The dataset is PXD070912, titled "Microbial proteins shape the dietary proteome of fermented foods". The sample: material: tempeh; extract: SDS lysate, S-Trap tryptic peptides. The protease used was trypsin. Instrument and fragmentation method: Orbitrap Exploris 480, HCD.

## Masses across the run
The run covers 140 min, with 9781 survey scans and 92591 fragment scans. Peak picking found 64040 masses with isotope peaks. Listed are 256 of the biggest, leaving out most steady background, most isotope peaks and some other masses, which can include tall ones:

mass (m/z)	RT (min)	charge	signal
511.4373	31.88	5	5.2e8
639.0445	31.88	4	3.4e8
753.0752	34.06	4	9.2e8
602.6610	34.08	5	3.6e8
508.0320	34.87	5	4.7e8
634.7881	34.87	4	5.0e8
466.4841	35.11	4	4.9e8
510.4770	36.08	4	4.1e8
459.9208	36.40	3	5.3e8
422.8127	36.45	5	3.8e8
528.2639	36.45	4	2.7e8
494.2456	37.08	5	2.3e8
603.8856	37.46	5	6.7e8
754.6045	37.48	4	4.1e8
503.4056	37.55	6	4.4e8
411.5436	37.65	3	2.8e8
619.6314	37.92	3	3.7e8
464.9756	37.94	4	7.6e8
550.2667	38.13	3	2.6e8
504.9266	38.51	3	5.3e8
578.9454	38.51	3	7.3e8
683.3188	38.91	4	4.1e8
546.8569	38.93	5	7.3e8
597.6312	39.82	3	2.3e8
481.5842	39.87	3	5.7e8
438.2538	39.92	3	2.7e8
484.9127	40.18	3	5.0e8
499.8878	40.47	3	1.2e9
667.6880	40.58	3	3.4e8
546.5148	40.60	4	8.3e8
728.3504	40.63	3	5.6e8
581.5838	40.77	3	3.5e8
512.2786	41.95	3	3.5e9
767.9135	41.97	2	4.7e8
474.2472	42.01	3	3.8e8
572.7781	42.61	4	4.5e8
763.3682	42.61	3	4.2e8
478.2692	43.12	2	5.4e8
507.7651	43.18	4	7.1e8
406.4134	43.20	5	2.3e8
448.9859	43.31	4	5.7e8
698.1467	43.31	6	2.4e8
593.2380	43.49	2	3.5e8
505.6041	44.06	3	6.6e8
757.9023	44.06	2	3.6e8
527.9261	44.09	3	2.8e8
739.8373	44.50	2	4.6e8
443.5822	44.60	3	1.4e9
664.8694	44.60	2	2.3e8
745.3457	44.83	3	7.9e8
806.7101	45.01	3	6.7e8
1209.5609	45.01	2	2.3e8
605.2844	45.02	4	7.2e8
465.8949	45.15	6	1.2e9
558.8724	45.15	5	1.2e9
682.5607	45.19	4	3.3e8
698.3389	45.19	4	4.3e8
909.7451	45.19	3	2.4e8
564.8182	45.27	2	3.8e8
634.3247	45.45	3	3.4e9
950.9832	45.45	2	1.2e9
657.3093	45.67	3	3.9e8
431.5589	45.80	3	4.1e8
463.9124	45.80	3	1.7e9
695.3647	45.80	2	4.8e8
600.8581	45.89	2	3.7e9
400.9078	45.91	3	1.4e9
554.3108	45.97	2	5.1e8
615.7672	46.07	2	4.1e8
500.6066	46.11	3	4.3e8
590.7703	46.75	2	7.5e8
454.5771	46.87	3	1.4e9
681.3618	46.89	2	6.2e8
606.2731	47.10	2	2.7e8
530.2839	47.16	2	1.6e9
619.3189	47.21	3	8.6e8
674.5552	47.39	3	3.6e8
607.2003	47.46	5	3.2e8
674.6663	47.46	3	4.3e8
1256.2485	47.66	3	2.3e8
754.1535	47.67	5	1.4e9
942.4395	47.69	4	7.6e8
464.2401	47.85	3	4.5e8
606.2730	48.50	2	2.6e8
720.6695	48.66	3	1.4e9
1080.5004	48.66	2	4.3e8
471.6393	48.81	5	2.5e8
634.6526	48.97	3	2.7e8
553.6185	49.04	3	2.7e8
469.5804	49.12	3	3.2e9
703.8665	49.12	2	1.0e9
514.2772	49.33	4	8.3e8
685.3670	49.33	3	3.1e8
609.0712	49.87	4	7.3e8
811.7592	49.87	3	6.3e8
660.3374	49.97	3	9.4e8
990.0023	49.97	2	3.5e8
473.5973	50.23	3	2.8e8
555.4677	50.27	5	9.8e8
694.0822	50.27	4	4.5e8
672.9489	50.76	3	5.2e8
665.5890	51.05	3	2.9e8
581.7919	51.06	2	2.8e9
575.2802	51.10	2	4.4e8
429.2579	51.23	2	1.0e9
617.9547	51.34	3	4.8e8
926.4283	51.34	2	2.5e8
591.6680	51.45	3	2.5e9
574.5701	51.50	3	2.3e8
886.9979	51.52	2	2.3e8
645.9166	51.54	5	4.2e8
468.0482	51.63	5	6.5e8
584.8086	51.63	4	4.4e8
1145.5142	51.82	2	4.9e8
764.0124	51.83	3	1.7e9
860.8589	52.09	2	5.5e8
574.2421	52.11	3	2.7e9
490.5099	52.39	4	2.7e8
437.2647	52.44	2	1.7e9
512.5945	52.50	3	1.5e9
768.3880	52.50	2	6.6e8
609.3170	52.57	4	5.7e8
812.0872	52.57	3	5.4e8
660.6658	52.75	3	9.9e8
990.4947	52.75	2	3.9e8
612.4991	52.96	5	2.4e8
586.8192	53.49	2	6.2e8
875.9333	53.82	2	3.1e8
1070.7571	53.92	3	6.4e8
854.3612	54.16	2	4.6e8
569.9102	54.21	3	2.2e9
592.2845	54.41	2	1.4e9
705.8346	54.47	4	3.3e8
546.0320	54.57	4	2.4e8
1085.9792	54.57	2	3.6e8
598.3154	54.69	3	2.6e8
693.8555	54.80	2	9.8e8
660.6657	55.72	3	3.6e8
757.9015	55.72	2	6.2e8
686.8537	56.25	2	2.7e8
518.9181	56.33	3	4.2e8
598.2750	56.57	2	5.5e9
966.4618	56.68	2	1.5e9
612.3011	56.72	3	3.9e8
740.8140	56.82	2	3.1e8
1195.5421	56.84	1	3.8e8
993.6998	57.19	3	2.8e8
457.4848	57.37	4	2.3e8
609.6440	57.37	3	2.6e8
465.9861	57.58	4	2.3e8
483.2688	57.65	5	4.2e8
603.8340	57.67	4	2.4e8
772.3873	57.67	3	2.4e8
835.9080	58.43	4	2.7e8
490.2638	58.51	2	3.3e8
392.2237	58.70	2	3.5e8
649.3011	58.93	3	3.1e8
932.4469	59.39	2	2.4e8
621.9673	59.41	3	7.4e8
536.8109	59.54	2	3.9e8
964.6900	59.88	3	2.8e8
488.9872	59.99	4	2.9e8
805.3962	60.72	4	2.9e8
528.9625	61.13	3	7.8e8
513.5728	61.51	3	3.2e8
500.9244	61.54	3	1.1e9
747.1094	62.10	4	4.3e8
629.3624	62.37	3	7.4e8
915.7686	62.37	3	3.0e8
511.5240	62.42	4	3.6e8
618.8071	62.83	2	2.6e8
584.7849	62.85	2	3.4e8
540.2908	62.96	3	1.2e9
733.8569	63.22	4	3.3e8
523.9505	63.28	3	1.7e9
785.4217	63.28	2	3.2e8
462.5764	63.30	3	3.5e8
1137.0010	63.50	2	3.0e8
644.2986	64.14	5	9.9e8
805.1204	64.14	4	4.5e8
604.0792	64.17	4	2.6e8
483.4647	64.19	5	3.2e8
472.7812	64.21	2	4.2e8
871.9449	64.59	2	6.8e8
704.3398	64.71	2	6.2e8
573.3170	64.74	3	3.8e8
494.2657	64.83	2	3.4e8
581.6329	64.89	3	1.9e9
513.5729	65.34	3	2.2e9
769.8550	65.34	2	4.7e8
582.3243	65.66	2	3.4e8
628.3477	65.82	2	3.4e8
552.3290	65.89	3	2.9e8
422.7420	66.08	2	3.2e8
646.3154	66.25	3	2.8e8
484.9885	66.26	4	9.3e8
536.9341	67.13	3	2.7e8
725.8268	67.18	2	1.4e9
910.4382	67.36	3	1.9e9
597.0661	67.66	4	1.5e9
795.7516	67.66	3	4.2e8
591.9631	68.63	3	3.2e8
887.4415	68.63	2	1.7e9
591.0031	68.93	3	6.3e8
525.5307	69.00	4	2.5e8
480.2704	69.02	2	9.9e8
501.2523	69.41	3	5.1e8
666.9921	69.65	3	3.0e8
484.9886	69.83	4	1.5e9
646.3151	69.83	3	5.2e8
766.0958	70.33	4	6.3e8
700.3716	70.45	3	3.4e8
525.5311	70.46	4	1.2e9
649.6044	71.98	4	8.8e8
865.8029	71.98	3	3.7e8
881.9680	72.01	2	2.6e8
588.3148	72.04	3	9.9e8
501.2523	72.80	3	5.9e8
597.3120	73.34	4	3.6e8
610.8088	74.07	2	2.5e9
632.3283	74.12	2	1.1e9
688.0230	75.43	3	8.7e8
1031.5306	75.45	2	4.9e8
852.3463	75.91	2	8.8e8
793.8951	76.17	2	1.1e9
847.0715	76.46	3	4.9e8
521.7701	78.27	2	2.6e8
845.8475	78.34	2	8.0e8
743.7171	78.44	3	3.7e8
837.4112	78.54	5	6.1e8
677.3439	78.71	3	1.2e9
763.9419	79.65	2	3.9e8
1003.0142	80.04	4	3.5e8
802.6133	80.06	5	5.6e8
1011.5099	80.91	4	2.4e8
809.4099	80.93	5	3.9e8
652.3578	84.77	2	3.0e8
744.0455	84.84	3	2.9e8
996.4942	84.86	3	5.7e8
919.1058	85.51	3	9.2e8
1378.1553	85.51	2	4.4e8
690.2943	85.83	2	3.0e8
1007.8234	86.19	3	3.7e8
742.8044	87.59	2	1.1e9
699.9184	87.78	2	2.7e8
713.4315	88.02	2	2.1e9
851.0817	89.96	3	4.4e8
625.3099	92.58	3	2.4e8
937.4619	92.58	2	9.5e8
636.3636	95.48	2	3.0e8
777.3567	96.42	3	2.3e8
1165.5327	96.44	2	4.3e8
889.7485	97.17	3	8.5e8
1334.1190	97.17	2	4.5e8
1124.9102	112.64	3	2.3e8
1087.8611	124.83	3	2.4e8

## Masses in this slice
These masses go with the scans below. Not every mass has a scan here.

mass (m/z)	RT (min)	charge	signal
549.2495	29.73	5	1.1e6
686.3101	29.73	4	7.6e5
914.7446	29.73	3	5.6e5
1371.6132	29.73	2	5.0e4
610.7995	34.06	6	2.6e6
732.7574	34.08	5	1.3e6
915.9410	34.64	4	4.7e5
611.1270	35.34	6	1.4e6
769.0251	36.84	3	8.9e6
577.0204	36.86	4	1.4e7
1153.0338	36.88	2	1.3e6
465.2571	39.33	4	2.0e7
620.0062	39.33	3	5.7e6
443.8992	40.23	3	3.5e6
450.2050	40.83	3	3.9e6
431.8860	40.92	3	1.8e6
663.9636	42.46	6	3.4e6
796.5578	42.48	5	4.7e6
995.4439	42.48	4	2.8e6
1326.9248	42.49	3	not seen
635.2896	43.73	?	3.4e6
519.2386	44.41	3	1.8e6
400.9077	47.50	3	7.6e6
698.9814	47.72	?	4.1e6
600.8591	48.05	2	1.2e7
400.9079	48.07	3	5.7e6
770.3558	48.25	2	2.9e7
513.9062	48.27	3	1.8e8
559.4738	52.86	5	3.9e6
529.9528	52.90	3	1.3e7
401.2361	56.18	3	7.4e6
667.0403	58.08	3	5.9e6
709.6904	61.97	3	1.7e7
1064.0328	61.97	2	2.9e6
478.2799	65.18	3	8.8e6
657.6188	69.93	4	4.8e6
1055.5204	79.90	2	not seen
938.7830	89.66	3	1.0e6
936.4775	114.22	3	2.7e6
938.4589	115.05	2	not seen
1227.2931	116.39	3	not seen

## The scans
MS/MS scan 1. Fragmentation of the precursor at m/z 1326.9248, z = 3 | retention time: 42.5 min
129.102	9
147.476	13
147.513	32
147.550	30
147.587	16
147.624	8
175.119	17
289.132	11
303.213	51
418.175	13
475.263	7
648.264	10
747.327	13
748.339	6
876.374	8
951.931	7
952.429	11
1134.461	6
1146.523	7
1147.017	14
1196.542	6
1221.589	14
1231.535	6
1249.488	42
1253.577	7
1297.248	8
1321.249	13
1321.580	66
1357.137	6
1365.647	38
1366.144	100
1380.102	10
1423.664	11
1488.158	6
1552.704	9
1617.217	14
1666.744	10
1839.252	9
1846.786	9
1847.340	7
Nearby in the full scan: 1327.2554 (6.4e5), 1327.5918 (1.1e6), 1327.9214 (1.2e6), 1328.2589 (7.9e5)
Ranking: {"C[Carbamidomethyl]KETEVEEEDPELVTC[Carbamidomethyl]KHQC[Carbamidomethyl]QQPQQYTEGDKR": "fairly high"}
Peak labels:
175.119: y1
289.132: b2
303.213: y2
418.175: b3
475.263: y4
648.264: b5
747.327: b6
876.374: b7
951.931: y15^2
952.429: y15^2+i
1134.461: b9
1146.523: y18^2
1147.017: y18^2+i
1221.589: y10
1249.488: b10
1321.249: p-17^3
1357.137: y22-17^2
1365.647: y22^2
1366.144: y22^2+i

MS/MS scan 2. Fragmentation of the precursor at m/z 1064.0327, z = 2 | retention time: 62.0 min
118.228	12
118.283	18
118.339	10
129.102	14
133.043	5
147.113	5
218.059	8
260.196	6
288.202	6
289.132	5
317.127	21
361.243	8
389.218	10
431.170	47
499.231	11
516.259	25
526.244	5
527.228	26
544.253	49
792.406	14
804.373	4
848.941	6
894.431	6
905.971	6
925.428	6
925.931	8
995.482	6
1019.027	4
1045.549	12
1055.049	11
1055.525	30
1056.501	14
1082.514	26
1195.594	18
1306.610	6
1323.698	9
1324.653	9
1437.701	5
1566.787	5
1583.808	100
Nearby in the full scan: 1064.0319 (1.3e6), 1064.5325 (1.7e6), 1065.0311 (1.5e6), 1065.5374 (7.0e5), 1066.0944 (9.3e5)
Ranking: {"C[Carbamidomethyl]GVNIPYKISTSTNC[Carbamidomethyl]ATIK": "high"}
Peak labels:
129.102: y1-18
133.043: a1
147.113: y1
218.059: b2
260.196: y2
289.132: a3
317.127: b3
361.243: y3
389.218: int PYK
431.170: b4
516.259: a5
526.244: b5-18
527.228: b5-17
544.253: b5
792.406: y14^2
804.373: b7
848.941: y15^2
894.431: y8
905.971: y16^2
925.428: b17-18^2
925.931: b17-17^2
995.482: y9
1045.549: b9
1055.525: p-17^2
1082.514: y10
1195.594: y11
1323.698: y12
1566.787: y14-17
1583.808: y14

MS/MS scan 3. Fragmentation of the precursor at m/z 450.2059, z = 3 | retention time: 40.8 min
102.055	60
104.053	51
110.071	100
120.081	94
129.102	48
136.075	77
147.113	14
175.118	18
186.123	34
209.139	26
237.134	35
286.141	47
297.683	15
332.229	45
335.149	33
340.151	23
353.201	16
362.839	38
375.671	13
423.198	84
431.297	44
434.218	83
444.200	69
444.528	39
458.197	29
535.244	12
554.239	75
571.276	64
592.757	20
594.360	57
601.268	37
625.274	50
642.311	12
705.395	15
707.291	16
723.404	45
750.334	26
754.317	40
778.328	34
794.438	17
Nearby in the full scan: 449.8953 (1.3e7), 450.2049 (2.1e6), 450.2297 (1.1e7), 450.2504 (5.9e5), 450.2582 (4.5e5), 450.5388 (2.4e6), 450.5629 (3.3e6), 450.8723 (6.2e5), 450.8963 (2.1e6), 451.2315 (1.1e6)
Ranking: {"FDRQC[Carbamidomethyl]AHVC[Carbamidomethyl]R": "high"}
Peak labels:
110.071: Imm-H
120.081: Imm-F
175.118: y1
209.139: int HV-28
237.134: int HV
286.141: y4^2
335.149: y2
362.839: y8^3
434.218: y3
444.200: p-18^3
444.528: p-17^3
458.197: b7^2
535.244: y8-17^2
571.276: y4
592.757: y9-17^2
601.268: y9^2
642.311: y5
707.291: b5
750.334: a6
778.328: b6

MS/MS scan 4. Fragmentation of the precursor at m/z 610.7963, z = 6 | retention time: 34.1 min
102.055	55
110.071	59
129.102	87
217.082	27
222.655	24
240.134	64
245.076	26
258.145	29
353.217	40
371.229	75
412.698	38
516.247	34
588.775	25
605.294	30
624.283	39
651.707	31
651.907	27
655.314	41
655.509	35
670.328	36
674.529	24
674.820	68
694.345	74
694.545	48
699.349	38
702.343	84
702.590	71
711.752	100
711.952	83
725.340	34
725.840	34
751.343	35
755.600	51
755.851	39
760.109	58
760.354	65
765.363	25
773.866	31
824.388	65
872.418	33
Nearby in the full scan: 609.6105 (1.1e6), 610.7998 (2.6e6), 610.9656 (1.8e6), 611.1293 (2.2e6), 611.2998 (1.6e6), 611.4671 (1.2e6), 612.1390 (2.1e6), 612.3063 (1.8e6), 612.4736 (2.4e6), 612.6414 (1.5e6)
Ranking: {"EKLPGVGGGNNNKEHAHTTTAPTTATNHPADQHEK": "low"}
Peak labels:
102.055: a1
110.071: Imm-H
129.102: y1-18
240.134: b2-18
258.145: b2
353.217: b3-18
371.229: b3
412.698: y7^2
516.247: y14^3
588.775: y10^2
674.820: y12^2
725.340: y13^2
725.840: y13^2+i
773.866: y14^2
824.388: y7

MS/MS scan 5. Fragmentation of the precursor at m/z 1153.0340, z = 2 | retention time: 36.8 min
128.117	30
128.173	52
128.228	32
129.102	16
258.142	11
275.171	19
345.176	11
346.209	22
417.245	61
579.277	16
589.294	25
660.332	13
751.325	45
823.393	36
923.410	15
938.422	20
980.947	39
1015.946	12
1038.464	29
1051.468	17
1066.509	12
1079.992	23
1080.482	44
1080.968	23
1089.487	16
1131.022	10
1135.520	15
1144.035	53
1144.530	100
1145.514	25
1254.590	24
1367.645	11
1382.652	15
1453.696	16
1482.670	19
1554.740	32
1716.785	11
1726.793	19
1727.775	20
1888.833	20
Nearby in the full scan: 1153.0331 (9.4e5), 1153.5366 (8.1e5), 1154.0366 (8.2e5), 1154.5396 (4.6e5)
Ranking: {"TKDYAGDTAQTSKDYAGDAAQK": "high"}
Peak labels:
129.102: y1-18
258.142: y2-17
275.171: y2
345.176: b3
346.209: y3
417.245: y4
579.277: b5
589.294: y6
660.332: y7
751.325: b7
823.393: y8
923.410: b9
938.422: y9
980.947: y19^2
1015.946: b20^2
1038.464: y20^2
1051.468: b10
1066.509: y10
1144.035: p-18^2
1144.530: p-18^2+i
1254.590: y12
1367.645: b13
1382.652: y13
1453.696: y14
1482.670: b14
1554.740: y15
1716.785: b16
1726.793: y17
1888.833: b18

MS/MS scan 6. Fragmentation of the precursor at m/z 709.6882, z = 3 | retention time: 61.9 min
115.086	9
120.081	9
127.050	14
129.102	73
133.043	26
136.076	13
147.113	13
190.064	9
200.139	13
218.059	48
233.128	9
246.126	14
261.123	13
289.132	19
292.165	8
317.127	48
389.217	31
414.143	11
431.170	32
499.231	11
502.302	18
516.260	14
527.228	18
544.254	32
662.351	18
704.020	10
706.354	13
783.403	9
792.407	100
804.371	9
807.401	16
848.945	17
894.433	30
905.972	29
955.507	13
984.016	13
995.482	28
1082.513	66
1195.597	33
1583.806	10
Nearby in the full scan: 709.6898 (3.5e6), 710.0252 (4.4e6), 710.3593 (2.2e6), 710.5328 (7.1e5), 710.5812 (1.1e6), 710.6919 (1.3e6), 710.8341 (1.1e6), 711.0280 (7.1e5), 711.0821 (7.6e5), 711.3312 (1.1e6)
Same neutral mass as scan 2, at another charge and at about the same time. The peaks in common include scan 2's y8, y9, y10, y11, y14, y14^2, y15^2 and y16^2.
Ranking: {"C[Carbamidomethyl]GVNIPYKISTSTNC[Carbamidomethyl]ATIK": "high"}
Peak labels:
129.102: y1-18
133.043: a1
136.076: Imm-Y
147.113: y1
190.064: a2
218.059: b2
233.128: int PY-28
261.123: int PY
289.132: a3
292.165: int YK
317.127: b3
389.217: int PYK
414.143: b4-17
431.170: b4
502.302: int IPYK
516.260: a5
527.228: b5-17
544.254: b5
662.351: y12^2
704.020: p-17^3
706.354: y6
783.403: y14-18^2
792.407: y14^2
804.371: b7
807.401: y7
848.945: y15^2
894.433: y8
905.972: y16^2
955.507: y17^2
984.016: y18^2
995.482: y9
1082.513: y10
1195.597: y11
1583.806: y14

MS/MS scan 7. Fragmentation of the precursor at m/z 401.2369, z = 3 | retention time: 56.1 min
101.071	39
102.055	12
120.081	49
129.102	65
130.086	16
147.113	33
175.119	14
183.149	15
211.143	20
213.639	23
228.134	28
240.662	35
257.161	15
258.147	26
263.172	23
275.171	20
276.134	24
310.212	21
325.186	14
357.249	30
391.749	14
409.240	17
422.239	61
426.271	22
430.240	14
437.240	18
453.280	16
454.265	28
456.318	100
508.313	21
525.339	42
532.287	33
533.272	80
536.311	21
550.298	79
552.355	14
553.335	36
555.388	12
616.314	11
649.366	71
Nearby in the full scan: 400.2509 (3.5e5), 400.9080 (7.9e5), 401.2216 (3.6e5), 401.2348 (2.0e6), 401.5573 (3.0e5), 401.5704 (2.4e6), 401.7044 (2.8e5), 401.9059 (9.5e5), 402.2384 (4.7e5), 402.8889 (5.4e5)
Ranking: {"N[Deamidated]KPLVVQFQK": "fairly high"}
Peak labels:
101.071: Imm-Q
120.081: Imm-F
129.102: y1-18
130.086: y1-17
147.113: y1
183.149: int PL-28
211.143: int PL
228.134: int VQ
257.161: y2-18
258.147: y2-17
275.171: y2
276.134: int QF
310.212: int PLV
325.186: y5^2
422.239: y3
426.271: a4
437.240: b4-17
454.265: b4
525.339: a5
532.287: y4-18
533.272: y4-17
536.311: b5-17
550.298: y4
553.335: b5
649.366: y5

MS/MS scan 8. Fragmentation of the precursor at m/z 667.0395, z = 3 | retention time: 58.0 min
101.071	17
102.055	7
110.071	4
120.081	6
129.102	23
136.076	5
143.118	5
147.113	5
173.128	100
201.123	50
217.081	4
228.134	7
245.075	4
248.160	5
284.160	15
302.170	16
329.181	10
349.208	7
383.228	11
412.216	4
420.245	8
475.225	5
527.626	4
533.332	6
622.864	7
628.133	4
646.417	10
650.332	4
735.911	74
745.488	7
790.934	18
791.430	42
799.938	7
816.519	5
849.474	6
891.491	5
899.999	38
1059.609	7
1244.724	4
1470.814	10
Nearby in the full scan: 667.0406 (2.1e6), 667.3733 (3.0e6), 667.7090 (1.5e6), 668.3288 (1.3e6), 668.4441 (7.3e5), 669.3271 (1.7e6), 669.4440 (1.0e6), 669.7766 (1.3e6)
Ranking: {"TVTVQPEGKDQAVLLATTK": "high"}
Peak labels:
101.071: Imm-Q
102.055: Imm-E
129.102: y1-18
147.113: y1
173.128: a2
201.123: b2
228.134: int VQ
248.160: y2
284.160: b3-18
302.170: b3
329.181: int TVQ
349.208: y3
383.228: b4-18
412.216: int PEGK
420.245: y4
533.332: y5
622.864: y12^2
646.417: y6
735.911: y14^2
745.488: y7
790.934: y15-18^2
791.430: y15-17^2
799.938: y15^2
816.519: y8
849.474: y16^2
891.491: y17-17^2
899.999: y17^2
1059.609: y10
1244.724: y12
1470.814: y14

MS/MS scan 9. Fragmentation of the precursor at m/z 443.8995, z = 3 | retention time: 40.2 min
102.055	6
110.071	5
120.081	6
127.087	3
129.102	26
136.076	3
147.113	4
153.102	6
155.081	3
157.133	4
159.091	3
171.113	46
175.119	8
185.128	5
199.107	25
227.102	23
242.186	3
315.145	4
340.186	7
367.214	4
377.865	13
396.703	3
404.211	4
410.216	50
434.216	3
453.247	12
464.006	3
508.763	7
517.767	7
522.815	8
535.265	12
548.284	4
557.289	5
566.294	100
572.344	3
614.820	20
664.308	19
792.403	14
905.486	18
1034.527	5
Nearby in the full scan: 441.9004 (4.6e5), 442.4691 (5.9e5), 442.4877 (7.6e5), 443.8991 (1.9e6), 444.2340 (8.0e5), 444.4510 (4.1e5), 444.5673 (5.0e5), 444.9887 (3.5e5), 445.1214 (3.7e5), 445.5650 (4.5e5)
Ranking: {"TPPELKETC[Carbamidomethyl]VR": "high"}
Peak labels:
102.055: Imm-E
171.113: a2
175.119: y1
199.107: b2
227.102: int PE
242.186: int LK
340.186: int PEL
377.865: y9^3
396.703: y6^2
410.216: y10^3
434.216: y3
453.247: y7^2
508.763: y8-18^2
517.767: y8^2
535.265: y4
557.289: y9-18^2
566.294: y9^2
614.820: y10^2
664.308: y5
792.403: y6
905.486: y7
1034.527: y8

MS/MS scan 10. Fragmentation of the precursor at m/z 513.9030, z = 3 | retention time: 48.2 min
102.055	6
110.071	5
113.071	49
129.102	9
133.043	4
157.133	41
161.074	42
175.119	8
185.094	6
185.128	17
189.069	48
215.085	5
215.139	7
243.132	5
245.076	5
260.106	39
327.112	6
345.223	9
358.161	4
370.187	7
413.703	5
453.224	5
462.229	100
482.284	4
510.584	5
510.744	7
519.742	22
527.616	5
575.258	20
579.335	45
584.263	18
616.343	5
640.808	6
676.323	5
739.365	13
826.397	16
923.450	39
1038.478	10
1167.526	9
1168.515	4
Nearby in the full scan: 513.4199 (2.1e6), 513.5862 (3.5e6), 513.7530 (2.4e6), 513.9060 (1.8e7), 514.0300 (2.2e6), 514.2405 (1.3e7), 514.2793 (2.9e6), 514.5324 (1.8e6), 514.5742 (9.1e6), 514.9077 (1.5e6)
Ranking: {"GMAIEDPSC[Carbamidomethyl]PHGIR": "fairly high"}
Peak labels:
102.055: Imm-E
110.071: Imm-H
133.043: Imm-C(cam)
157.133: int AI-28
161.074: a2
175.119: y1
185.094: int PS
185.128: int AI
189.069: b2
215.139: int IE-28
243.132: int IE
245.076: int ED
260.106: b3
345.223: y3
358.161: int IED
370.187: y6^2
413.703: y7^2
453.224: y8-18^2
462.229: y8^2
482.284: y4
519.742: y9^2
575.258: y10-18^2
579.335: y5
584.263: y10^2
640.808: y11^2
676.323: y12^2
739.365: y6
826.397: y7
923.450: y8
1038.478: y9
1167.526: y10

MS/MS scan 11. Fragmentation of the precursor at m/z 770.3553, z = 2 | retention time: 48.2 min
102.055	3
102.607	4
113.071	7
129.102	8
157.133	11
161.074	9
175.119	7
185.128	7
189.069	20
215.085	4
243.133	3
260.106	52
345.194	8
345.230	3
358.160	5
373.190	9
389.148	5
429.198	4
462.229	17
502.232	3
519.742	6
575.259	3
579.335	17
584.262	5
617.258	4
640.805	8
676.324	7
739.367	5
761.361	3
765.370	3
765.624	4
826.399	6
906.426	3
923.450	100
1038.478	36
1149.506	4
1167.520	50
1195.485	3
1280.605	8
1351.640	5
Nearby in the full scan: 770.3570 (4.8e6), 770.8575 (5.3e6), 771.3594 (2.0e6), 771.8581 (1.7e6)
The same neutral mass as scan 10, at another charge and at about the same time. Recurring here: scan 10's y8, y8^2, y9, y9^2, y10, y10^2, y11^2 and y12^2.
Ranking: {"GMAIEDPSC[Carbamidomethyl]PHGIR": "high"}
Peak labels:
102.055: Imm-E
157.133: int AI-28
161.074: a2
175.119: y1
185.128: int AI
189.069: b2
243.133: int IE
260.106: b3
345.194: a4
358.160: int IED
373.190: b4
429.198: int AIED
462.229: y8^2
502.232: b5
519.742: y9^2
575.259: y10-18^2
579.335: y5
584.262: y10^2
617.258: b6
640.805: y11^2
676.324: y12^2
739.367: y6
826.399: y7
906.426: y8-17
923.450: y8
1038.478: y9
1149.506: y10-18
1167.520: y10
1195.485: b11
1280.605: y11
1351.640: y12

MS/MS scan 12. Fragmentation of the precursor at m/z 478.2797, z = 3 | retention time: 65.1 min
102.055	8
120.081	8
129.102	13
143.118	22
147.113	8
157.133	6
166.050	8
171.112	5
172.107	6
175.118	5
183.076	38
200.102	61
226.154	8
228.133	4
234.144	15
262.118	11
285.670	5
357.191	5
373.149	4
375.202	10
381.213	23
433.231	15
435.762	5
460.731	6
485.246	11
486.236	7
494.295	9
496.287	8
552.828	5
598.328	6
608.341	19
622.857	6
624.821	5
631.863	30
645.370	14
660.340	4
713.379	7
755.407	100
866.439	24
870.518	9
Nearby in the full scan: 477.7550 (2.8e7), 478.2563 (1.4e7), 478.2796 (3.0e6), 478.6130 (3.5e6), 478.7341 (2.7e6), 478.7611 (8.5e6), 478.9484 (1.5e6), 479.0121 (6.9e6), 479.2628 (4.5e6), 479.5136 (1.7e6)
Ranking: {"GIGTIISSPYRIR": "medium"}
Peak labels:
143.118: a2
171.112: b2
175.118: y1
228.133: b3
496.287: y8^2
552.828: y9^2
622.857: y11-18^2
631.863: y11^2

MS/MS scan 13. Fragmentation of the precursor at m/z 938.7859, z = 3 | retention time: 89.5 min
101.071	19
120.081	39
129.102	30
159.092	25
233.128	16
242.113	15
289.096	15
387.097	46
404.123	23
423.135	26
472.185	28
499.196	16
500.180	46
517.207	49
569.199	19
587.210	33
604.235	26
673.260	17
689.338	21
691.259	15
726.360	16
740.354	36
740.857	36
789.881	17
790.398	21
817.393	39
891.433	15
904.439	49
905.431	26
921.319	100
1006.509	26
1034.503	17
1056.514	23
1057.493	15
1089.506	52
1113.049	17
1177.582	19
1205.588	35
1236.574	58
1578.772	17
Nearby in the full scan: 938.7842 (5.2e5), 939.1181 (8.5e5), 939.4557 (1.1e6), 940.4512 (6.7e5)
Ranking: {"SGPYGQIFRPDNFVFGQSGAGNNWAK": "fairly high"}
Peak labels:
101.071: Imm-Q
120.081: Imm-F
129.102: y1-18
159.092: Imm-W
242.113: b3
689.338: y6
740.354: b13^2
740.857: b13^2+i
789.881: b14^2
817.393: y8
1006.509: b9
1056.514: y19^2
1089.506: y11
1113.049: y20^2
1205.588: y22^2
1236.574: y12
1578.772: b14

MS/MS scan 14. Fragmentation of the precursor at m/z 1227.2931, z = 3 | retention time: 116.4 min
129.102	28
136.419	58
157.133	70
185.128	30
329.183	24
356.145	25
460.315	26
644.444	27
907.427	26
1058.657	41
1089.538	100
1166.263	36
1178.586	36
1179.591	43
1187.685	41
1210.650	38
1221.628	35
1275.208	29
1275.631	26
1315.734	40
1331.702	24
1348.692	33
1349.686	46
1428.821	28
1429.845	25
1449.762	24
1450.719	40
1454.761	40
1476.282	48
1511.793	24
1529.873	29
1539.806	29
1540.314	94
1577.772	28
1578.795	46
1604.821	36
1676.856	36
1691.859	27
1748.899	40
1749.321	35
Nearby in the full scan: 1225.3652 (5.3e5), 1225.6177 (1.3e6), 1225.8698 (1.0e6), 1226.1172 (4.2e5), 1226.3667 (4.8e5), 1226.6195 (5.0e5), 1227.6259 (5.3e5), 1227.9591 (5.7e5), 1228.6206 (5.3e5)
Ranking: {"AIGSGSEGADSSLQEQYNKDLTLQEAETIALSILK": "fairly high"}
Peak labels:
129.102: y1-18
157.133: a2
185.128: b2
329.183: b4
460.315: y4
644.444: y6
1058.657: y10
1187.685: y11
1210.650: y21^2
1221.628: p-17^3
1315.734: y12
1428.821: y13
1529.873: y14
1539.806: y28^2
1540.314: y28^2+i

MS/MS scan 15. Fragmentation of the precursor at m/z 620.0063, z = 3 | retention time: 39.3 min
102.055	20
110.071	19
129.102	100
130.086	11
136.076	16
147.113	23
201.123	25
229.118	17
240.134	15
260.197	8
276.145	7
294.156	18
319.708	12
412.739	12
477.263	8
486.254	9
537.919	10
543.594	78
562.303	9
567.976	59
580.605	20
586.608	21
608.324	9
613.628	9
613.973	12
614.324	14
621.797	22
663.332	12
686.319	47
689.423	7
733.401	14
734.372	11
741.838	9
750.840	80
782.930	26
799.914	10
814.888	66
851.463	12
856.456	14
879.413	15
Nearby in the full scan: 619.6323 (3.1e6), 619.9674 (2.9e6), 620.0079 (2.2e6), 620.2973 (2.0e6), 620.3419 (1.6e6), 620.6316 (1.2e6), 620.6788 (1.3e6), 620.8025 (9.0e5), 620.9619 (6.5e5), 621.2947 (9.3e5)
Ranking: {"GVHVDKFEEKKDSVLK": "fairly high"}
Peak labels:
102.055: Imm-E
110.071: Imm-H
129.102: a2
130.086: y1-17
147.113: y1
260.197: y2
276.145: b3-18
294.156: b3
567.976: y14^3
689.423: y6
733.401: y12^2
782.930: y13^2
799.914: b14^2
851.463: y14^2
856.456: b15^2

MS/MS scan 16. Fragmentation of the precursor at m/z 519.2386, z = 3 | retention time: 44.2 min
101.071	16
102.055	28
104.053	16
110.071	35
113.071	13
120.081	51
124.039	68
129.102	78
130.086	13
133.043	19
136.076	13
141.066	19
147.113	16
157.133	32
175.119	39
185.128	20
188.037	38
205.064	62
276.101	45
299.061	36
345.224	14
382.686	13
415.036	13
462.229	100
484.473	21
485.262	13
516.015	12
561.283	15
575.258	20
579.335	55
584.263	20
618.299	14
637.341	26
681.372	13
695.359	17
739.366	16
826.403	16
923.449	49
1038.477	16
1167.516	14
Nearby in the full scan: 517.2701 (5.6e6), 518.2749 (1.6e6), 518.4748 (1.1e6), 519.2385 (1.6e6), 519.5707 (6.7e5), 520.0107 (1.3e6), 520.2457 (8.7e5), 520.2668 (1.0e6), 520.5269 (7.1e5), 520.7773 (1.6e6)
Relative to scan 11, the neutral mass is about 16.00 Da heavier. Recurring here: that scan's y5, y6, y7, y8, y8^2, y9, y10 and y10^2. Moved by the same mass: that scan's b2 to 205.064, b3 to 276.101.
Ranking: {"GM[Oxidation]AIEDPSC[Carbamidomethyl]PHGIR": "high"}
Peak labels:
102.055: Imm-E
104.053: Imm-M
110.071: Imm-H
133.043: Imm-C(cam)
141.066: b2-64
157.133: int AI-28
175.119: y1
185.128: int AI
205.064: b2
276.101: b3
345.224: y3
462.229: y8^2
575.258: y10-18^2
579.335: y5
584.263: y10^2
739.366: y6
826.403: y7
923.449: y8
1038.477: y9
1167.516: y10

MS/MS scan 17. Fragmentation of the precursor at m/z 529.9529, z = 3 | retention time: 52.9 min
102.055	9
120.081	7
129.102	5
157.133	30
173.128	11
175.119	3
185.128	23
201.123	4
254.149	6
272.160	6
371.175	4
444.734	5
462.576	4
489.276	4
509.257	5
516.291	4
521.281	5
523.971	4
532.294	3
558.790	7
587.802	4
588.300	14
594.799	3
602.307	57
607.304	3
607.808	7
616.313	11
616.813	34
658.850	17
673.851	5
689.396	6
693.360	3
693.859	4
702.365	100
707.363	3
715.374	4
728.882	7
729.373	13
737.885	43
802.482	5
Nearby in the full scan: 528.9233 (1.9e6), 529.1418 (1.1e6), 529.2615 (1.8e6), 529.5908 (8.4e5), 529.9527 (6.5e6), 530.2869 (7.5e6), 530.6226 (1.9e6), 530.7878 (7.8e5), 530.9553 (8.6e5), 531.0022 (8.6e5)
Ranking: {"LASISVENIESNRR": "high"}
Peak labels:
102.055: Imm-E
157.133: a2
173.128: int SI-28
175.119: y1
185.128: b2
201.123: int SI
254.149: b3-18
272.160: b3
444.734: y7^2
509.257: y8^2
532.294: y4
558.790: y9^2
602.307: y10^2
658.850: y11^2
693.360: y12-18^2
693.859: y12-18^2+i
702.365: y12^2
707.363: b13^2
728.882: y13-18^2
729.373: y13-17^2
737.885: y13^2

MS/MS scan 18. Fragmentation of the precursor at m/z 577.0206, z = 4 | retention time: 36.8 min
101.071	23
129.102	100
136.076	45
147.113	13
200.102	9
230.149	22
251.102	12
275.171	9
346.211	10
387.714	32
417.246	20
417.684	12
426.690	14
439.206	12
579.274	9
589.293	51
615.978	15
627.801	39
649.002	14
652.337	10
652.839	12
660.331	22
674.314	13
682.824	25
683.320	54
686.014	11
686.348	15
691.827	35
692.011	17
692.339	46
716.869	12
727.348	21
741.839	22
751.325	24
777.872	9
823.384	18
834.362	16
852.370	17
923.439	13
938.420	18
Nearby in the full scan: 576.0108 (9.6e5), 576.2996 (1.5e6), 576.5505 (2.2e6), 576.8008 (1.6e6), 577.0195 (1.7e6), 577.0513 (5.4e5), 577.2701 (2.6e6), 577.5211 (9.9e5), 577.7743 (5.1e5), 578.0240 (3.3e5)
The same neutral mass as scan 5, in a different charge state and at about the same time. Shared peaks include scan 5's b5, b7, y2, y3, y4, y6, y7 and y9.
Ranking: {"TKDYAGDTAQTSKDYAGDAAQK": "high"}
Peak labels:
101.071: Imm-Q
129.102: y1-18
136.076: Imm-Y
147.113: y1
200.102: int AQ
230.149: b2
275.171: y2
346.211: y3
417.246: y4
417.684: b8-18^2
426.690: b8^2
579.274: b5
589.293: y6
627.801: y12^2
660.331: y7
682.824: y13-18^2
683.320: y13-17^2
691.827: y13^2
727.348: y14^2
741.839: b14^2
751.325: b7
777.872: y15^2
834.362: b8-18
852.370: b8
938.420: y9

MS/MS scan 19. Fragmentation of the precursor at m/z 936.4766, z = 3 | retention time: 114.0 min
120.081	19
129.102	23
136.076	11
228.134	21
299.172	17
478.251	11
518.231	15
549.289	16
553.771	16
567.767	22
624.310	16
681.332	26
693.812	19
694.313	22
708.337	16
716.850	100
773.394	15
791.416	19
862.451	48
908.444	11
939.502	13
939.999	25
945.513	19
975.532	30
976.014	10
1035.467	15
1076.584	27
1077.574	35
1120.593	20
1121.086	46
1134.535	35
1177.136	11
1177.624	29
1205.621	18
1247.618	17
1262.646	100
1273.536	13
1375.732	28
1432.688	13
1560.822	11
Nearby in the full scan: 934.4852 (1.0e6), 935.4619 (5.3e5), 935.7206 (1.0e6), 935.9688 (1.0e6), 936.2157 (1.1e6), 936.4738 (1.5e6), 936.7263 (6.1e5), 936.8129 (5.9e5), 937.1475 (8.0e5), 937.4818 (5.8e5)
Ranking: {"VQQHQGEGGGGVLNAIGETIAEIAETTK": "high"}
Peak labels:
129.102: y1-18
228.134: b2
299.172: int LNA
478.251: y4
518.231: b11^2
549.289: y5
567.767: b12^2
624.310: b13^2
681.332: b14^2
708.337: b15-17^2
716.850: b15^2
773.394: b16^2
791.416: y7
862.451: y8
908.444: b19-17^2
975.532: y9
1035.467: b11
1076.584: y10
1134.535: b12
1205.621: y11
1247.618: b13
1262.646: y12
1375.732: y13
1432.688: b15
1560.822: y15

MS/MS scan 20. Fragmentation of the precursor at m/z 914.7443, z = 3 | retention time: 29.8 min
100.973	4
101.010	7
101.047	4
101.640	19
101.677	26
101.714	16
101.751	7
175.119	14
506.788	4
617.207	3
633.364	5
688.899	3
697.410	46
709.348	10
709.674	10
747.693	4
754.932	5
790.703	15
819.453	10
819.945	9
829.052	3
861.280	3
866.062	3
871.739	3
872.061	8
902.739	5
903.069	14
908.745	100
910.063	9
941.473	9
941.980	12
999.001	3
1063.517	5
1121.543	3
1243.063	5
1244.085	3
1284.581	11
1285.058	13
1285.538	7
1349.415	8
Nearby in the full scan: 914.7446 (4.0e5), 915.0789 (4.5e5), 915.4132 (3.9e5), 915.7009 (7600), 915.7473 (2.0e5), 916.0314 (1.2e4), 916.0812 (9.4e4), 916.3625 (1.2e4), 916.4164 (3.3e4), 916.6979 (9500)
Ranking: {"EQDEDEDEDEDKPRPSRPSQGKR": "fairly high"}
Peak labels:
175.119: y1
506.788: y9^2
617.207: b5
633.364: y11^2
688.899: y12-17^2
697.410: y12^2
754.932: y13^2
790.703: y20^3
819.453: y14^2
829.052: y21^3
861.280: b7
871.739: y22^3
908.745: p-18^3
941.473: y16^2
941.980: y16^2+i
999.001: y17^2
1063.517: y18^2
1243.063: y21^2
1284.581: b22^2
1349.415: b11

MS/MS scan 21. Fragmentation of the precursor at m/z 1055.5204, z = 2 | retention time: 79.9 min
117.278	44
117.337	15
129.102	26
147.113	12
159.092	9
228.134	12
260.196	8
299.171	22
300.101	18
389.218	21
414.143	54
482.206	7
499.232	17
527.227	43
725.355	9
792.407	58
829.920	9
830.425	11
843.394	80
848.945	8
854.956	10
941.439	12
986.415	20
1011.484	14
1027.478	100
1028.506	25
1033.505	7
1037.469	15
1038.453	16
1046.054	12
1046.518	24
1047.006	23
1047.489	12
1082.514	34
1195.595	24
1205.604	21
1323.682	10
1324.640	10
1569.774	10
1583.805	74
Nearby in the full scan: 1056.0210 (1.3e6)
Ranking: {"C[Pyro-carbamidomethyl]GVNIPYKISTSTNC[Carbamidomethyl]ATIK": "low"}
Peak labels:
129.102: y1-18
147.113: y1
228.134: int NI
260.196: y2
300.101: b3
389.218: int PYK
414.143: b4
499.232: a5
527.227: b5
792.407: y14^2
848.945: y15^2
1046.518: p-18^2
1047.006: p-17^2
1082.514: y10
1195.595: y11
1323.682: y12
1583.805: y14

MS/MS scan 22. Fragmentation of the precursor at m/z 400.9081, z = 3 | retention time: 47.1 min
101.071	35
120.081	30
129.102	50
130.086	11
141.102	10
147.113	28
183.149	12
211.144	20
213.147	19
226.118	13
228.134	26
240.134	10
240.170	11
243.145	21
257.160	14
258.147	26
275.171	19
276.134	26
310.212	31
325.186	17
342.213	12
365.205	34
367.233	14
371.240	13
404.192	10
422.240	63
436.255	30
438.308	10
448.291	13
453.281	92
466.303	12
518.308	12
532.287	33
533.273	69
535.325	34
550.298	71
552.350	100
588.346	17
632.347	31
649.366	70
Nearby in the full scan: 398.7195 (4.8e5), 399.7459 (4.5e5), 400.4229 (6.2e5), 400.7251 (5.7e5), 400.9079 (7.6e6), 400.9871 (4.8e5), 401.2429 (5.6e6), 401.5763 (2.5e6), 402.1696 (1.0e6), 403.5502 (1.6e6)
Relative to scan 7, the neutral mass is about 0.99 Da lighter. Shared peaks include that scan's y1, y2, y3, y4, y5 and y5^2. Shifted by that mass: that scan's b4 to 453.281, b5 to 552.350.
Ranking: {"NKPLVVQFQK": "high"}
Peak labels:
101.071: Imm-Q
120.081: Imm-F
129.102: y1-18
130.086: y1-17
147.113: y1
183.149: int PL-28
211.144: int PL
226.118: b2-17
228.134: int VQ
243.145: b2
257.160: y2-18
258.147: y2-17
275.171: y2
276.134: int QF
310.212: int PLV
325.186: y5^2
404.192: int QFQ
422.240: y3
436.255: b4-17
438.308: int KPLV
453.281: b4
532.287: y4-18
533.273: y4-17
535.325: b5-17
550.298: y4
552.350: b5
649.366: y5

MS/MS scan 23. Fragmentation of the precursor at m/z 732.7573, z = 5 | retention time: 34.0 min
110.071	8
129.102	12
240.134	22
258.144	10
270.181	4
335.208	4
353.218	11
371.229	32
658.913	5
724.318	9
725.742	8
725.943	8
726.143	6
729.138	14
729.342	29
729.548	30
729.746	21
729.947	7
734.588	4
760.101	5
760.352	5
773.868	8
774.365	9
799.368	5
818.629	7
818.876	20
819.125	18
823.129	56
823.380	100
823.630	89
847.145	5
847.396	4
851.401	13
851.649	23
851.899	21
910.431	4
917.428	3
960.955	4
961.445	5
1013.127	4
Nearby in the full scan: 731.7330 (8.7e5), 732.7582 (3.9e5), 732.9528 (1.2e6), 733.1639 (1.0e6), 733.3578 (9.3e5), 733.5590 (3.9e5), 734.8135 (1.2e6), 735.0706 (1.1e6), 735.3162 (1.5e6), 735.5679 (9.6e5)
Ranking: {"EKLPGVGGGNNNKEHAHTTTAPTTATNHPADQHEK": "low"}
Peak labels:
110.071: Imm-H
129.102: y1-18
240.134: b2-18
258.144: b2
353.218: b3-18
371.229: b3
773.868: y14^2
774.365: y14^2+i
851.401: y16-17^2
851.899: y16-17^2+i
910.431: y17^2
960.955: y18^2
961.445: y8

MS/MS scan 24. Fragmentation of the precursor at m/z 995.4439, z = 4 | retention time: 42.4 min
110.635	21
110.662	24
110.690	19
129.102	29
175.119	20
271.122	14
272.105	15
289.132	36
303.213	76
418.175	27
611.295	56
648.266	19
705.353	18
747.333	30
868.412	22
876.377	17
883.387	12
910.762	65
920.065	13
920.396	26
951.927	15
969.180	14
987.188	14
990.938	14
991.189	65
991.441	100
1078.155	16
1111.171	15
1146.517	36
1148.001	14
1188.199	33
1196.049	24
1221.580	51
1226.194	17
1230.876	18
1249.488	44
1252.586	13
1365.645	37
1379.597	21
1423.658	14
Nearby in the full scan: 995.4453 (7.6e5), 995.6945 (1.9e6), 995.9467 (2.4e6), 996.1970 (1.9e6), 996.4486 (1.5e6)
Same neutral mass as scan 1, at another charge and at about the same time. The peaks in common include scan 1's b7, b10, y1, y2, y10, y15^2, y18^2 and y22^2.
Ranking: {"C[Carbamidomethyl]KETEVEEEDPELVTC[Carbamidomethyl]KHQC[Carbamidomethyl]QQPQQYTEGDKR": "high"}
Peak labels:
175.119: y1
271.122: b2-18
272.105: b2-17
289.132: b2
303.213: y2
418.175: b3
611.295: y10^2
648.266: b5
705.353: y6
747.333: b6
868.412: y7
876.377: b7
910.762: y22^3
920.065: b22^3
920.396: b22^3+i
951.927: y15^2
990.938: p-18^4
991.189: p-17^4
991.441: p-17^4+i
1078.155: y26^3
1111.171: y27^3
1146.517: y18^2
1196.049: y19^2
1221.580: y10
1226.194: b30^3
1230.876: y30^3
1249.488: b10
1252.586: y20^2
1365.645: y22^2
1379.597: b22^2

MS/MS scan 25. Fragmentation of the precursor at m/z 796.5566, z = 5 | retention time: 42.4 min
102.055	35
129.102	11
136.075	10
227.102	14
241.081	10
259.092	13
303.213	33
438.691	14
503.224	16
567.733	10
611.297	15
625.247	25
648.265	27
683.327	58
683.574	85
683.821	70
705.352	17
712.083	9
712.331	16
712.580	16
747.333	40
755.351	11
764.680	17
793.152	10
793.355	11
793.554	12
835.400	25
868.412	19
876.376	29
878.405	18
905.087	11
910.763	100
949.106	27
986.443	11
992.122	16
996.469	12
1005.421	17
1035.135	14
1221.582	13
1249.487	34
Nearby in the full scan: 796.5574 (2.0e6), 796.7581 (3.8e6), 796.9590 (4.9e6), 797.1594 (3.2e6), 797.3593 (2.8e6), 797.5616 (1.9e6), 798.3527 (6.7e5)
Same neutral mass as scan 24, in a different charge state and at about the same time. The peaks in common include scan 24's b7, b10, y2, y6, y7, y10, y10^2 and y22^3.
Ranking: {"C[Carbamidomethyl]KETEVEEEDPELVTC[Carbamidomethyl]KHQC[Carbamidomethyl]QQPQQYTEGDKR": "fairly high"}
Peak labels:
102.055: Imm-E
136.075: Imm-Y
227.102: int PE
241.081: int EE-18
259.092: int EE
303.213: y2
438.691: b7^2
567.733: b9^2
611.297: y10^2
625.247: b10^2
648.265: b5
705.352: y6
747.333: b6
764.680: y18^3
793.152: p-17^5
793.355: p-17^5+i
793.554: p-17^5+2i
835.400: y20^3
868.412: y7
876.376: b7
878.405: y21^3
910.763: y22^3
949.106: y23^3
992.122: y24^3
996.469: y8
1005.421: b8
1035.135: y25^3
1221.582: y10
1249.487: b10

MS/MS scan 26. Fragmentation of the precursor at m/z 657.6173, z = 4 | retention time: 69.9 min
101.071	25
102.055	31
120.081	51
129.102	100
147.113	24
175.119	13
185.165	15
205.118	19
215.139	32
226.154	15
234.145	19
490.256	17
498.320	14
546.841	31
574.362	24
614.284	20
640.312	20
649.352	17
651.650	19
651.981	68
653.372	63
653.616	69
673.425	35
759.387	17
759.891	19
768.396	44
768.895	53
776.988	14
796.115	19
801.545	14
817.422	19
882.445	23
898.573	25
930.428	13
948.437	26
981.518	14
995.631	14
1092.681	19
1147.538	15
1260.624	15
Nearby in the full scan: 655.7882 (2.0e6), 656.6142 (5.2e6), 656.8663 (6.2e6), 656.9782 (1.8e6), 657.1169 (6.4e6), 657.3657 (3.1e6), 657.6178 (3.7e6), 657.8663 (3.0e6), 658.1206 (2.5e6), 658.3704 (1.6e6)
Ranking: {"EIFRTDGEQALKFPPPKVIQVSK": "fairly high"}
Peak labels:
101.071: Imm-Q
102.055: a1
120.081: Imm-F
129.102: y1-18
147.113: y1
215.139: a2
226.154: int PK
234.145: y2
498.320: y9^2
546.841: y10^2
574.362: y5
653.372: p-17^4
673.425: y6
759.387: b13-18^2
759.891: b13-17^2
768.396: b13^2
768.895: b13^2+i
898.573: y8
930.428: b8-18
948.437: b8
995.631: y9
1092.681: y10
1147.538: b10
1260.624: b11

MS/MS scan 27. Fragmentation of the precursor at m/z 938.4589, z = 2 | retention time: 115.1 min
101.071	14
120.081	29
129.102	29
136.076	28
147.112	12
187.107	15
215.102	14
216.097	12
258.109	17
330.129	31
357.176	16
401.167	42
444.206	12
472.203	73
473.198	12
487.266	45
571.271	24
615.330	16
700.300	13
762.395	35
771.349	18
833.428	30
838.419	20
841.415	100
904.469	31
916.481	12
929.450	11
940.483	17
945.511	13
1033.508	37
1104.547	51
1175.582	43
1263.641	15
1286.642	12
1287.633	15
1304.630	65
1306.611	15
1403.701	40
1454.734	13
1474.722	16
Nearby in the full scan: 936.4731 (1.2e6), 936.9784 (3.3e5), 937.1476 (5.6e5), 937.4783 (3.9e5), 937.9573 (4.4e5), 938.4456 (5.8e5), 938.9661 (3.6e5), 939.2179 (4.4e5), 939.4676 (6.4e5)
Ranking: {"EGADVVEEGGDSIVKSQR as its M+1 isotope": "low"}
Peak labels:
101.071: Imm-Q
258.109: b3
444.206: a5
472.203: b5
571.271: b6
700.300: b7
929.450: p-17^2
1175.582: y11
1286.642: y12-18
1287.633: y12-17
1304.630: y12
1403.701: y13

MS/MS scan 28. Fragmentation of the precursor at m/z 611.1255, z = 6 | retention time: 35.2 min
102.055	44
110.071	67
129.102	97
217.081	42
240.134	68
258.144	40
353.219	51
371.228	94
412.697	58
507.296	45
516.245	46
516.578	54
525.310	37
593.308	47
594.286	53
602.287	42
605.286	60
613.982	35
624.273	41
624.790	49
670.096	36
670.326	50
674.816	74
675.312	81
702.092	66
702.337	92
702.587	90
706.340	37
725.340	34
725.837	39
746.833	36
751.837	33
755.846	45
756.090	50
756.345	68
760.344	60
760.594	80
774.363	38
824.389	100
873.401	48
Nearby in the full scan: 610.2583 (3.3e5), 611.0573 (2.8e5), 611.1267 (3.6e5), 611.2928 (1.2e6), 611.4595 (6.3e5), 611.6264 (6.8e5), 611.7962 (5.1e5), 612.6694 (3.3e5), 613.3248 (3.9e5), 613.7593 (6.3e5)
Ranking: {"EKLPGVGGGNN[Deamidated]NKEHAHTTTAPTTATN[Deamidated]HPADQHEK": "very low", "EKLPGVGGGNNN[Deamidated]KEHAHTTTAPTTATN[Deamidated]HPADQHEK": "very low", "EKLPGVGGGN[Deamidated]NNKEHAHTTTAPTTATN[Deamidated]HPADQHEK": "very low", "EKLPGVGGGNNNKEHAHTTTAPTTATN[Deamidated]HPADQHEK as its M+1 isotope": "very low"}
Peak labels, assuming the first:
102.055: a1
110.071: Imm-H
129.102: y1-18
217.081: int TN[Deamidated]
240.134: b2-18
258.144: b2
353.219: b3-18
371.228: b3
412.697: y7^2
507.296: b5-18
516.578: y14^3
525.310: b5
624.790: y11^2
675.312: y12^2
725.837: y13^2
756.345: y21^3
774.363: y14^2
824.389: y7

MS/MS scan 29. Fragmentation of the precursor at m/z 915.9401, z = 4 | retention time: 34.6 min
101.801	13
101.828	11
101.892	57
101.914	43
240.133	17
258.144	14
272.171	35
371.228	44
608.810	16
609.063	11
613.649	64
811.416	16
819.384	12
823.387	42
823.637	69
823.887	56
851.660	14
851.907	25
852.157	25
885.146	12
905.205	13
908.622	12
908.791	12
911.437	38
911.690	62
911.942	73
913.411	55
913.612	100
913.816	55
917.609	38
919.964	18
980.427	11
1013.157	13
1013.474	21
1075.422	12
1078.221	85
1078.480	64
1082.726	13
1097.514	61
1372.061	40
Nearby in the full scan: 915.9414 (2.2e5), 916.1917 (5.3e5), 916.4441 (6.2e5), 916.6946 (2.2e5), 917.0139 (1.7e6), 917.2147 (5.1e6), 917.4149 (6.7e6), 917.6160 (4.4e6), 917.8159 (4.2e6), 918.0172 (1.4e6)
Ranking: {"EKLPGVGGGNN[Deamidated]NKEHAHTTTAPTTATNHPADQHEK": "very low", "EKLPGVGGGNNN[Deamidated]KEHAHTTTAPTTATNHPADQHEK": "very low", "EKLPGVGGGN[Deamidated]NNKEHAHTTTAPTTATNHPADQHEK": "very low", "EKLPGVGGGNNNKEHAHTTTAPTTATN[Deamidated]HPADQHEK": "very low"}
These differ only in where the modification sits.
Peak labels, assuming the first:
240.133: b2-18
258.144: b2
371.228: b3
823.387: y32^4
823.637: y32^4+i
823.887: y32^4+2i
851.660: y33^4
851.907: y33^4+i
852.157: y33^4+2i
911.437: p-18^4
911.690: p-17^4
911.942: p-17^4+i
1013.474: b20-18^2
1097.514: y32^3

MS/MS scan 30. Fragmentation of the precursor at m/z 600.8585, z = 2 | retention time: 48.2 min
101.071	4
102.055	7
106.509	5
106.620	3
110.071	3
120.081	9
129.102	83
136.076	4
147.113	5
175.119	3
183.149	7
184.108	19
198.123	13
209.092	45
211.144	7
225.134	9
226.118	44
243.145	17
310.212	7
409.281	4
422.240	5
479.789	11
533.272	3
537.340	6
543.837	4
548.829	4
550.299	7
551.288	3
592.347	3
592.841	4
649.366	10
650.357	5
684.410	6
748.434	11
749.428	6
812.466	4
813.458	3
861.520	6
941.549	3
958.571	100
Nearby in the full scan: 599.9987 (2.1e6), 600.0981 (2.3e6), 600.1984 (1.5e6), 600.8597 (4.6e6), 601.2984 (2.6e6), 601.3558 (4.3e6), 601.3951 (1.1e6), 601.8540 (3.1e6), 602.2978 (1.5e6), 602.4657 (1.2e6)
Same neutral mass as scan 22, at another charge. Recurring here: that scan's b2, y1, y3, y4 and y5.
Ranking: {"NKPLVVQFQK": "high"}
Peak labels:
101.071: Imm-Q
120.081: Imm-F
129.102: y1-18
147.113: y1
183.149: int PL-28
211.144: int PL
225.134: b2-18
226.118: b2-17
243.145: b2
310.212: int PLV
409.281: int PLVV
422.240: y3
479.789: y8^2
533.272: y4-17
537.340: int PLVVQ
543.837: y9^2
550.299: y4
592.347: p-17^2
649.366: y5
684.410: int PLVVQF
748.434: y6
861.520: y7
941.549: y8-17
958.571: y8

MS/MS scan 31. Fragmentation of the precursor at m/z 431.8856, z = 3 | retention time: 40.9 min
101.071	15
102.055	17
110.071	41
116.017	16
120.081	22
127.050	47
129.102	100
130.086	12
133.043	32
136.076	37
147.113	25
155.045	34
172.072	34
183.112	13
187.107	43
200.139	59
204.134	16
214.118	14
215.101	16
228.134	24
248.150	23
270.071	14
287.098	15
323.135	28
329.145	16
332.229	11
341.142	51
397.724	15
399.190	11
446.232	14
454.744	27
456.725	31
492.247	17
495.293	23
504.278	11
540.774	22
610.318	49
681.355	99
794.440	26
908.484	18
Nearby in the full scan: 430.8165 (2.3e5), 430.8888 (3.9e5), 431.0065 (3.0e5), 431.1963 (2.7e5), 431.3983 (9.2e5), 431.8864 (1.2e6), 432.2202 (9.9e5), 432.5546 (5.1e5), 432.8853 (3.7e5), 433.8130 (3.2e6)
Ranking: {"GNDVNLADYKGK": "high"}
Peak labels:
129.102: y1-18
130.086: y1-17
136.076: Imm-Y
147.113: y1
155.045: b2-17
172.072: b2
187.107: y2-17
200.139: int NL-28
204.134: y2
214.118: int VN
215.101: int DV
228.134: int NL
248.150: y4^2
270.071: b3-17
287.098: b3
329.145: int NDV
332.229: y3
397.724: y7^2
446.232: y8-17^2
454.744: y8^2
495.293: y4
504.278: y9^2
610.318: y5
681.355: y6
794.440: y7
908.484: y8

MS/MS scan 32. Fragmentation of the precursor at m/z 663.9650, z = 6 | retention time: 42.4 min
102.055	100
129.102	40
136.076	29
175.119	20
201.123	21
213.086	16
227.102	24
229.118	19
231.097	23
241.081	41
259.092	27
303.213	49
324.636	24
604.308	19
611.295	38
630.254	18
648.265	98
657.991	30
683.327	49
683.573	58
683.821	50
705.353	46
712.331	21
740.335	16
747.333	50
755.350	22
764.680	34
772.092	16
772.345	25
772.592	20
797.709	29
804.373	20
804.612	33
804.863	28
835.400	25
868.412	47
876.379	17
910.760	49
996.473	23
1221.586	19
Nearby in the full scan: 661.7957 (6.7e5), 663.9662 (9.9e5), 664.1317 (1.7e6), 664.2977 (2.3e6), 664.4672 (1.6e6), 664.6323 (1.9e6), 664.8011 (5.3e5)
Same neutral mass as scan 24, in a different charge state and at about the same time. Shared peaks include scan 24's b7, y1, y2, y6, y7, y10, y10^2 and y22^3.
Ranking: {"C[Carbamidomethyl]KETEVEEEDPELVTC[Carbamidomethyl]KHQC[Carbamidomethyl]QQPQQYTEGDKR": "fairly high"}
Peak labels:
102.055: Imm-E
136.076: Imm-Y
175.119: y1
201.123: int VT
213.086: int DP
227.102: int PE
229.118: int EV
231.097: int ET
241.081: int EE-18
259.092: int EE
303.213: y2
324.636: b5^2
604.308: y5
611.295: y10^2
630.254: b5-18
648.265: b5
705.353: y6
747.333: b6
764.680: y18^3
797.709: y19^3
835.400: y20^3
868.412: y7
876.379: b7
910.760: y22^3
996.473: y8
1221.586: y10

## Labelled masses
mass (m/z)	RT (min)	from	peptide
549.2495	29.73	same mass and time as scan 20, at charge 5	EQDEDEDEDEDKPRPSRPSQGKR
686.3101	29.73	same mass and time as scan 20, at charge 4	EQDEDEDEDEDKPRPSRPSQGKR
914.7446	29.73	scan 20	EQDEDEDEDEDKPRPSRPSQGKR
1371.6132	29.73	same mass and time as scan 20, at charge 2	EQDEDEDEDEDKPRPSRPSQGKR
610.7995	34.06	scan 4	EKLPGVGGGNNNKEHAHTTTAPTTATNHPADQHEK (uncertain)
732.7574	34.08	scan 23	EKLPGVGGGNNNKEHAHTTTAPTTATNHPADQHEK (uncertain)
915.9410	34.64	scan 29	EKLPGVGGGNN[Deamidated]NKEHAHTTTAPTTATNHPADQHEK (only a guess)
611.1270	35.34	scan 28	EKLPGVGGGNN[Deamidated]NKEHAHTTTAPTTATN[Deamidated]HPADQHEK (only a guess)
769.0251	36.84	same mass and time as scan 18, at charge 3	TKDYAGDTAQTSKDYAGDAAQK
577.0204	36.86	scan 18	TKDYAGDTAQTSKDYAGDAAQK
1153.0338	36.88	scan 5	TKDYAGDTAQTSKDYAGDAAQK
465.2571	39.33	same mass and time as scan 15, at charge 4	GVHVDKFEEKKDSVLK
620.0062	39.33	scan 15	GVHVDKFEEKKDSVLK
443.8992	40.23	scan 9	TPPELKETC[Carbamidomethyl]VR
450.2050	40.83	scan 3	FDRQC[Carbamidomethyl]AHVC[Carbamidomethyl]R
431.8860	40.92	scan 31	GNDVNLADYKGK
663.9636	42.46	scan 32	C[Carbamidomethyl]KETEVEEEDPELVTC[Carbamidomethyl]KHQC[Carbamidomethyl]QQPQQYTEGDKR
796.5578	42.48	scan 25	C[Carbamidomethyl]KETEVEEEDPELVTC[Carbamidomethyl]KHQC[Carbamidomethyl]QQPQQYTEGDKR
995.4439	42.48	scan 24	C[Carbamidomethyl]KETEVEEEDPELVTC[Carbamidomethyl]KHQC[Carbamidomethyl]QQPQQYTEGDKR
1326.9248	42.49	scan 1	C[Carbamidomethyl]KETEVEEEDPELVTC[Carbamidomethyl]KHQC[Carbamidomethyl]QQPQQYTEGDKR
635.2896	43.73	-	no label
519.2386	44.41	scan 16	GM[Oxidation]AIEDPSC[Carbamidomethyl]PHGIR
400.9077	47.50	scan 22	NKPLVVQFQK
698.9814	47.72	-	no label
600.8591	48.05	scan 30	NKPLVVQFQK
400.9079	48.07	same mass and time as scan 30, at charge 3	NKPLVVQFQK
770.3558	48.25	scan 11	GMAIEDPSC[Carbamidomethyl]PHGIR
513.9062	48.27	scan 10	GMAIEDPSC[Carbamidomethyl]PHGIR
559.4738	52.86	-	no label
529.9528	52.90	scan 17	LASISVENIESNRR
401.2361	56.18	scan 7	N[Deamidated]KPLVVQFQK
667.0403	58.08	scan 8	TVTVQPEGKDQAVLLATTK
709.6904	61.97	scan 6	C[Carbamidomethyl]GVNIPYKISTSTNC[Carbamidomethyl]ATIK
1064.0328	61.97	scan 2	C[Carbamidomethyl]GVNIPYKISTSTNC[Carbamidomethyl]ATIK
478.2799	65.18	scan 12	GIGTIISSPYRIR (uncertain)
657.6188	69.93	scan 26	EIFRTDGEQALKFPPPKVIQVSK
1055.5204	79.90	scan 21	C[Pyro-carbamidomethyl]GVNIPYKISTSTNC[Carbamidomethyl]ATIK (only a guess)
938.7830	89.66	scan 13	SGPYGQIFRPDNFVFGQSGAGNNWAK
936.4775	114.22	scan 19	VQQHQGEGGGGVLNAIGETIAEIAETTK
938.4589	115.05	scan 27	EGADVVEEGGDSIVKSQR as its M+1 isotope (uncertain)
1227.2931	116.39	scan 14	AIGSGSEGADSSLQEQYNKDLTLQEAETIALSILK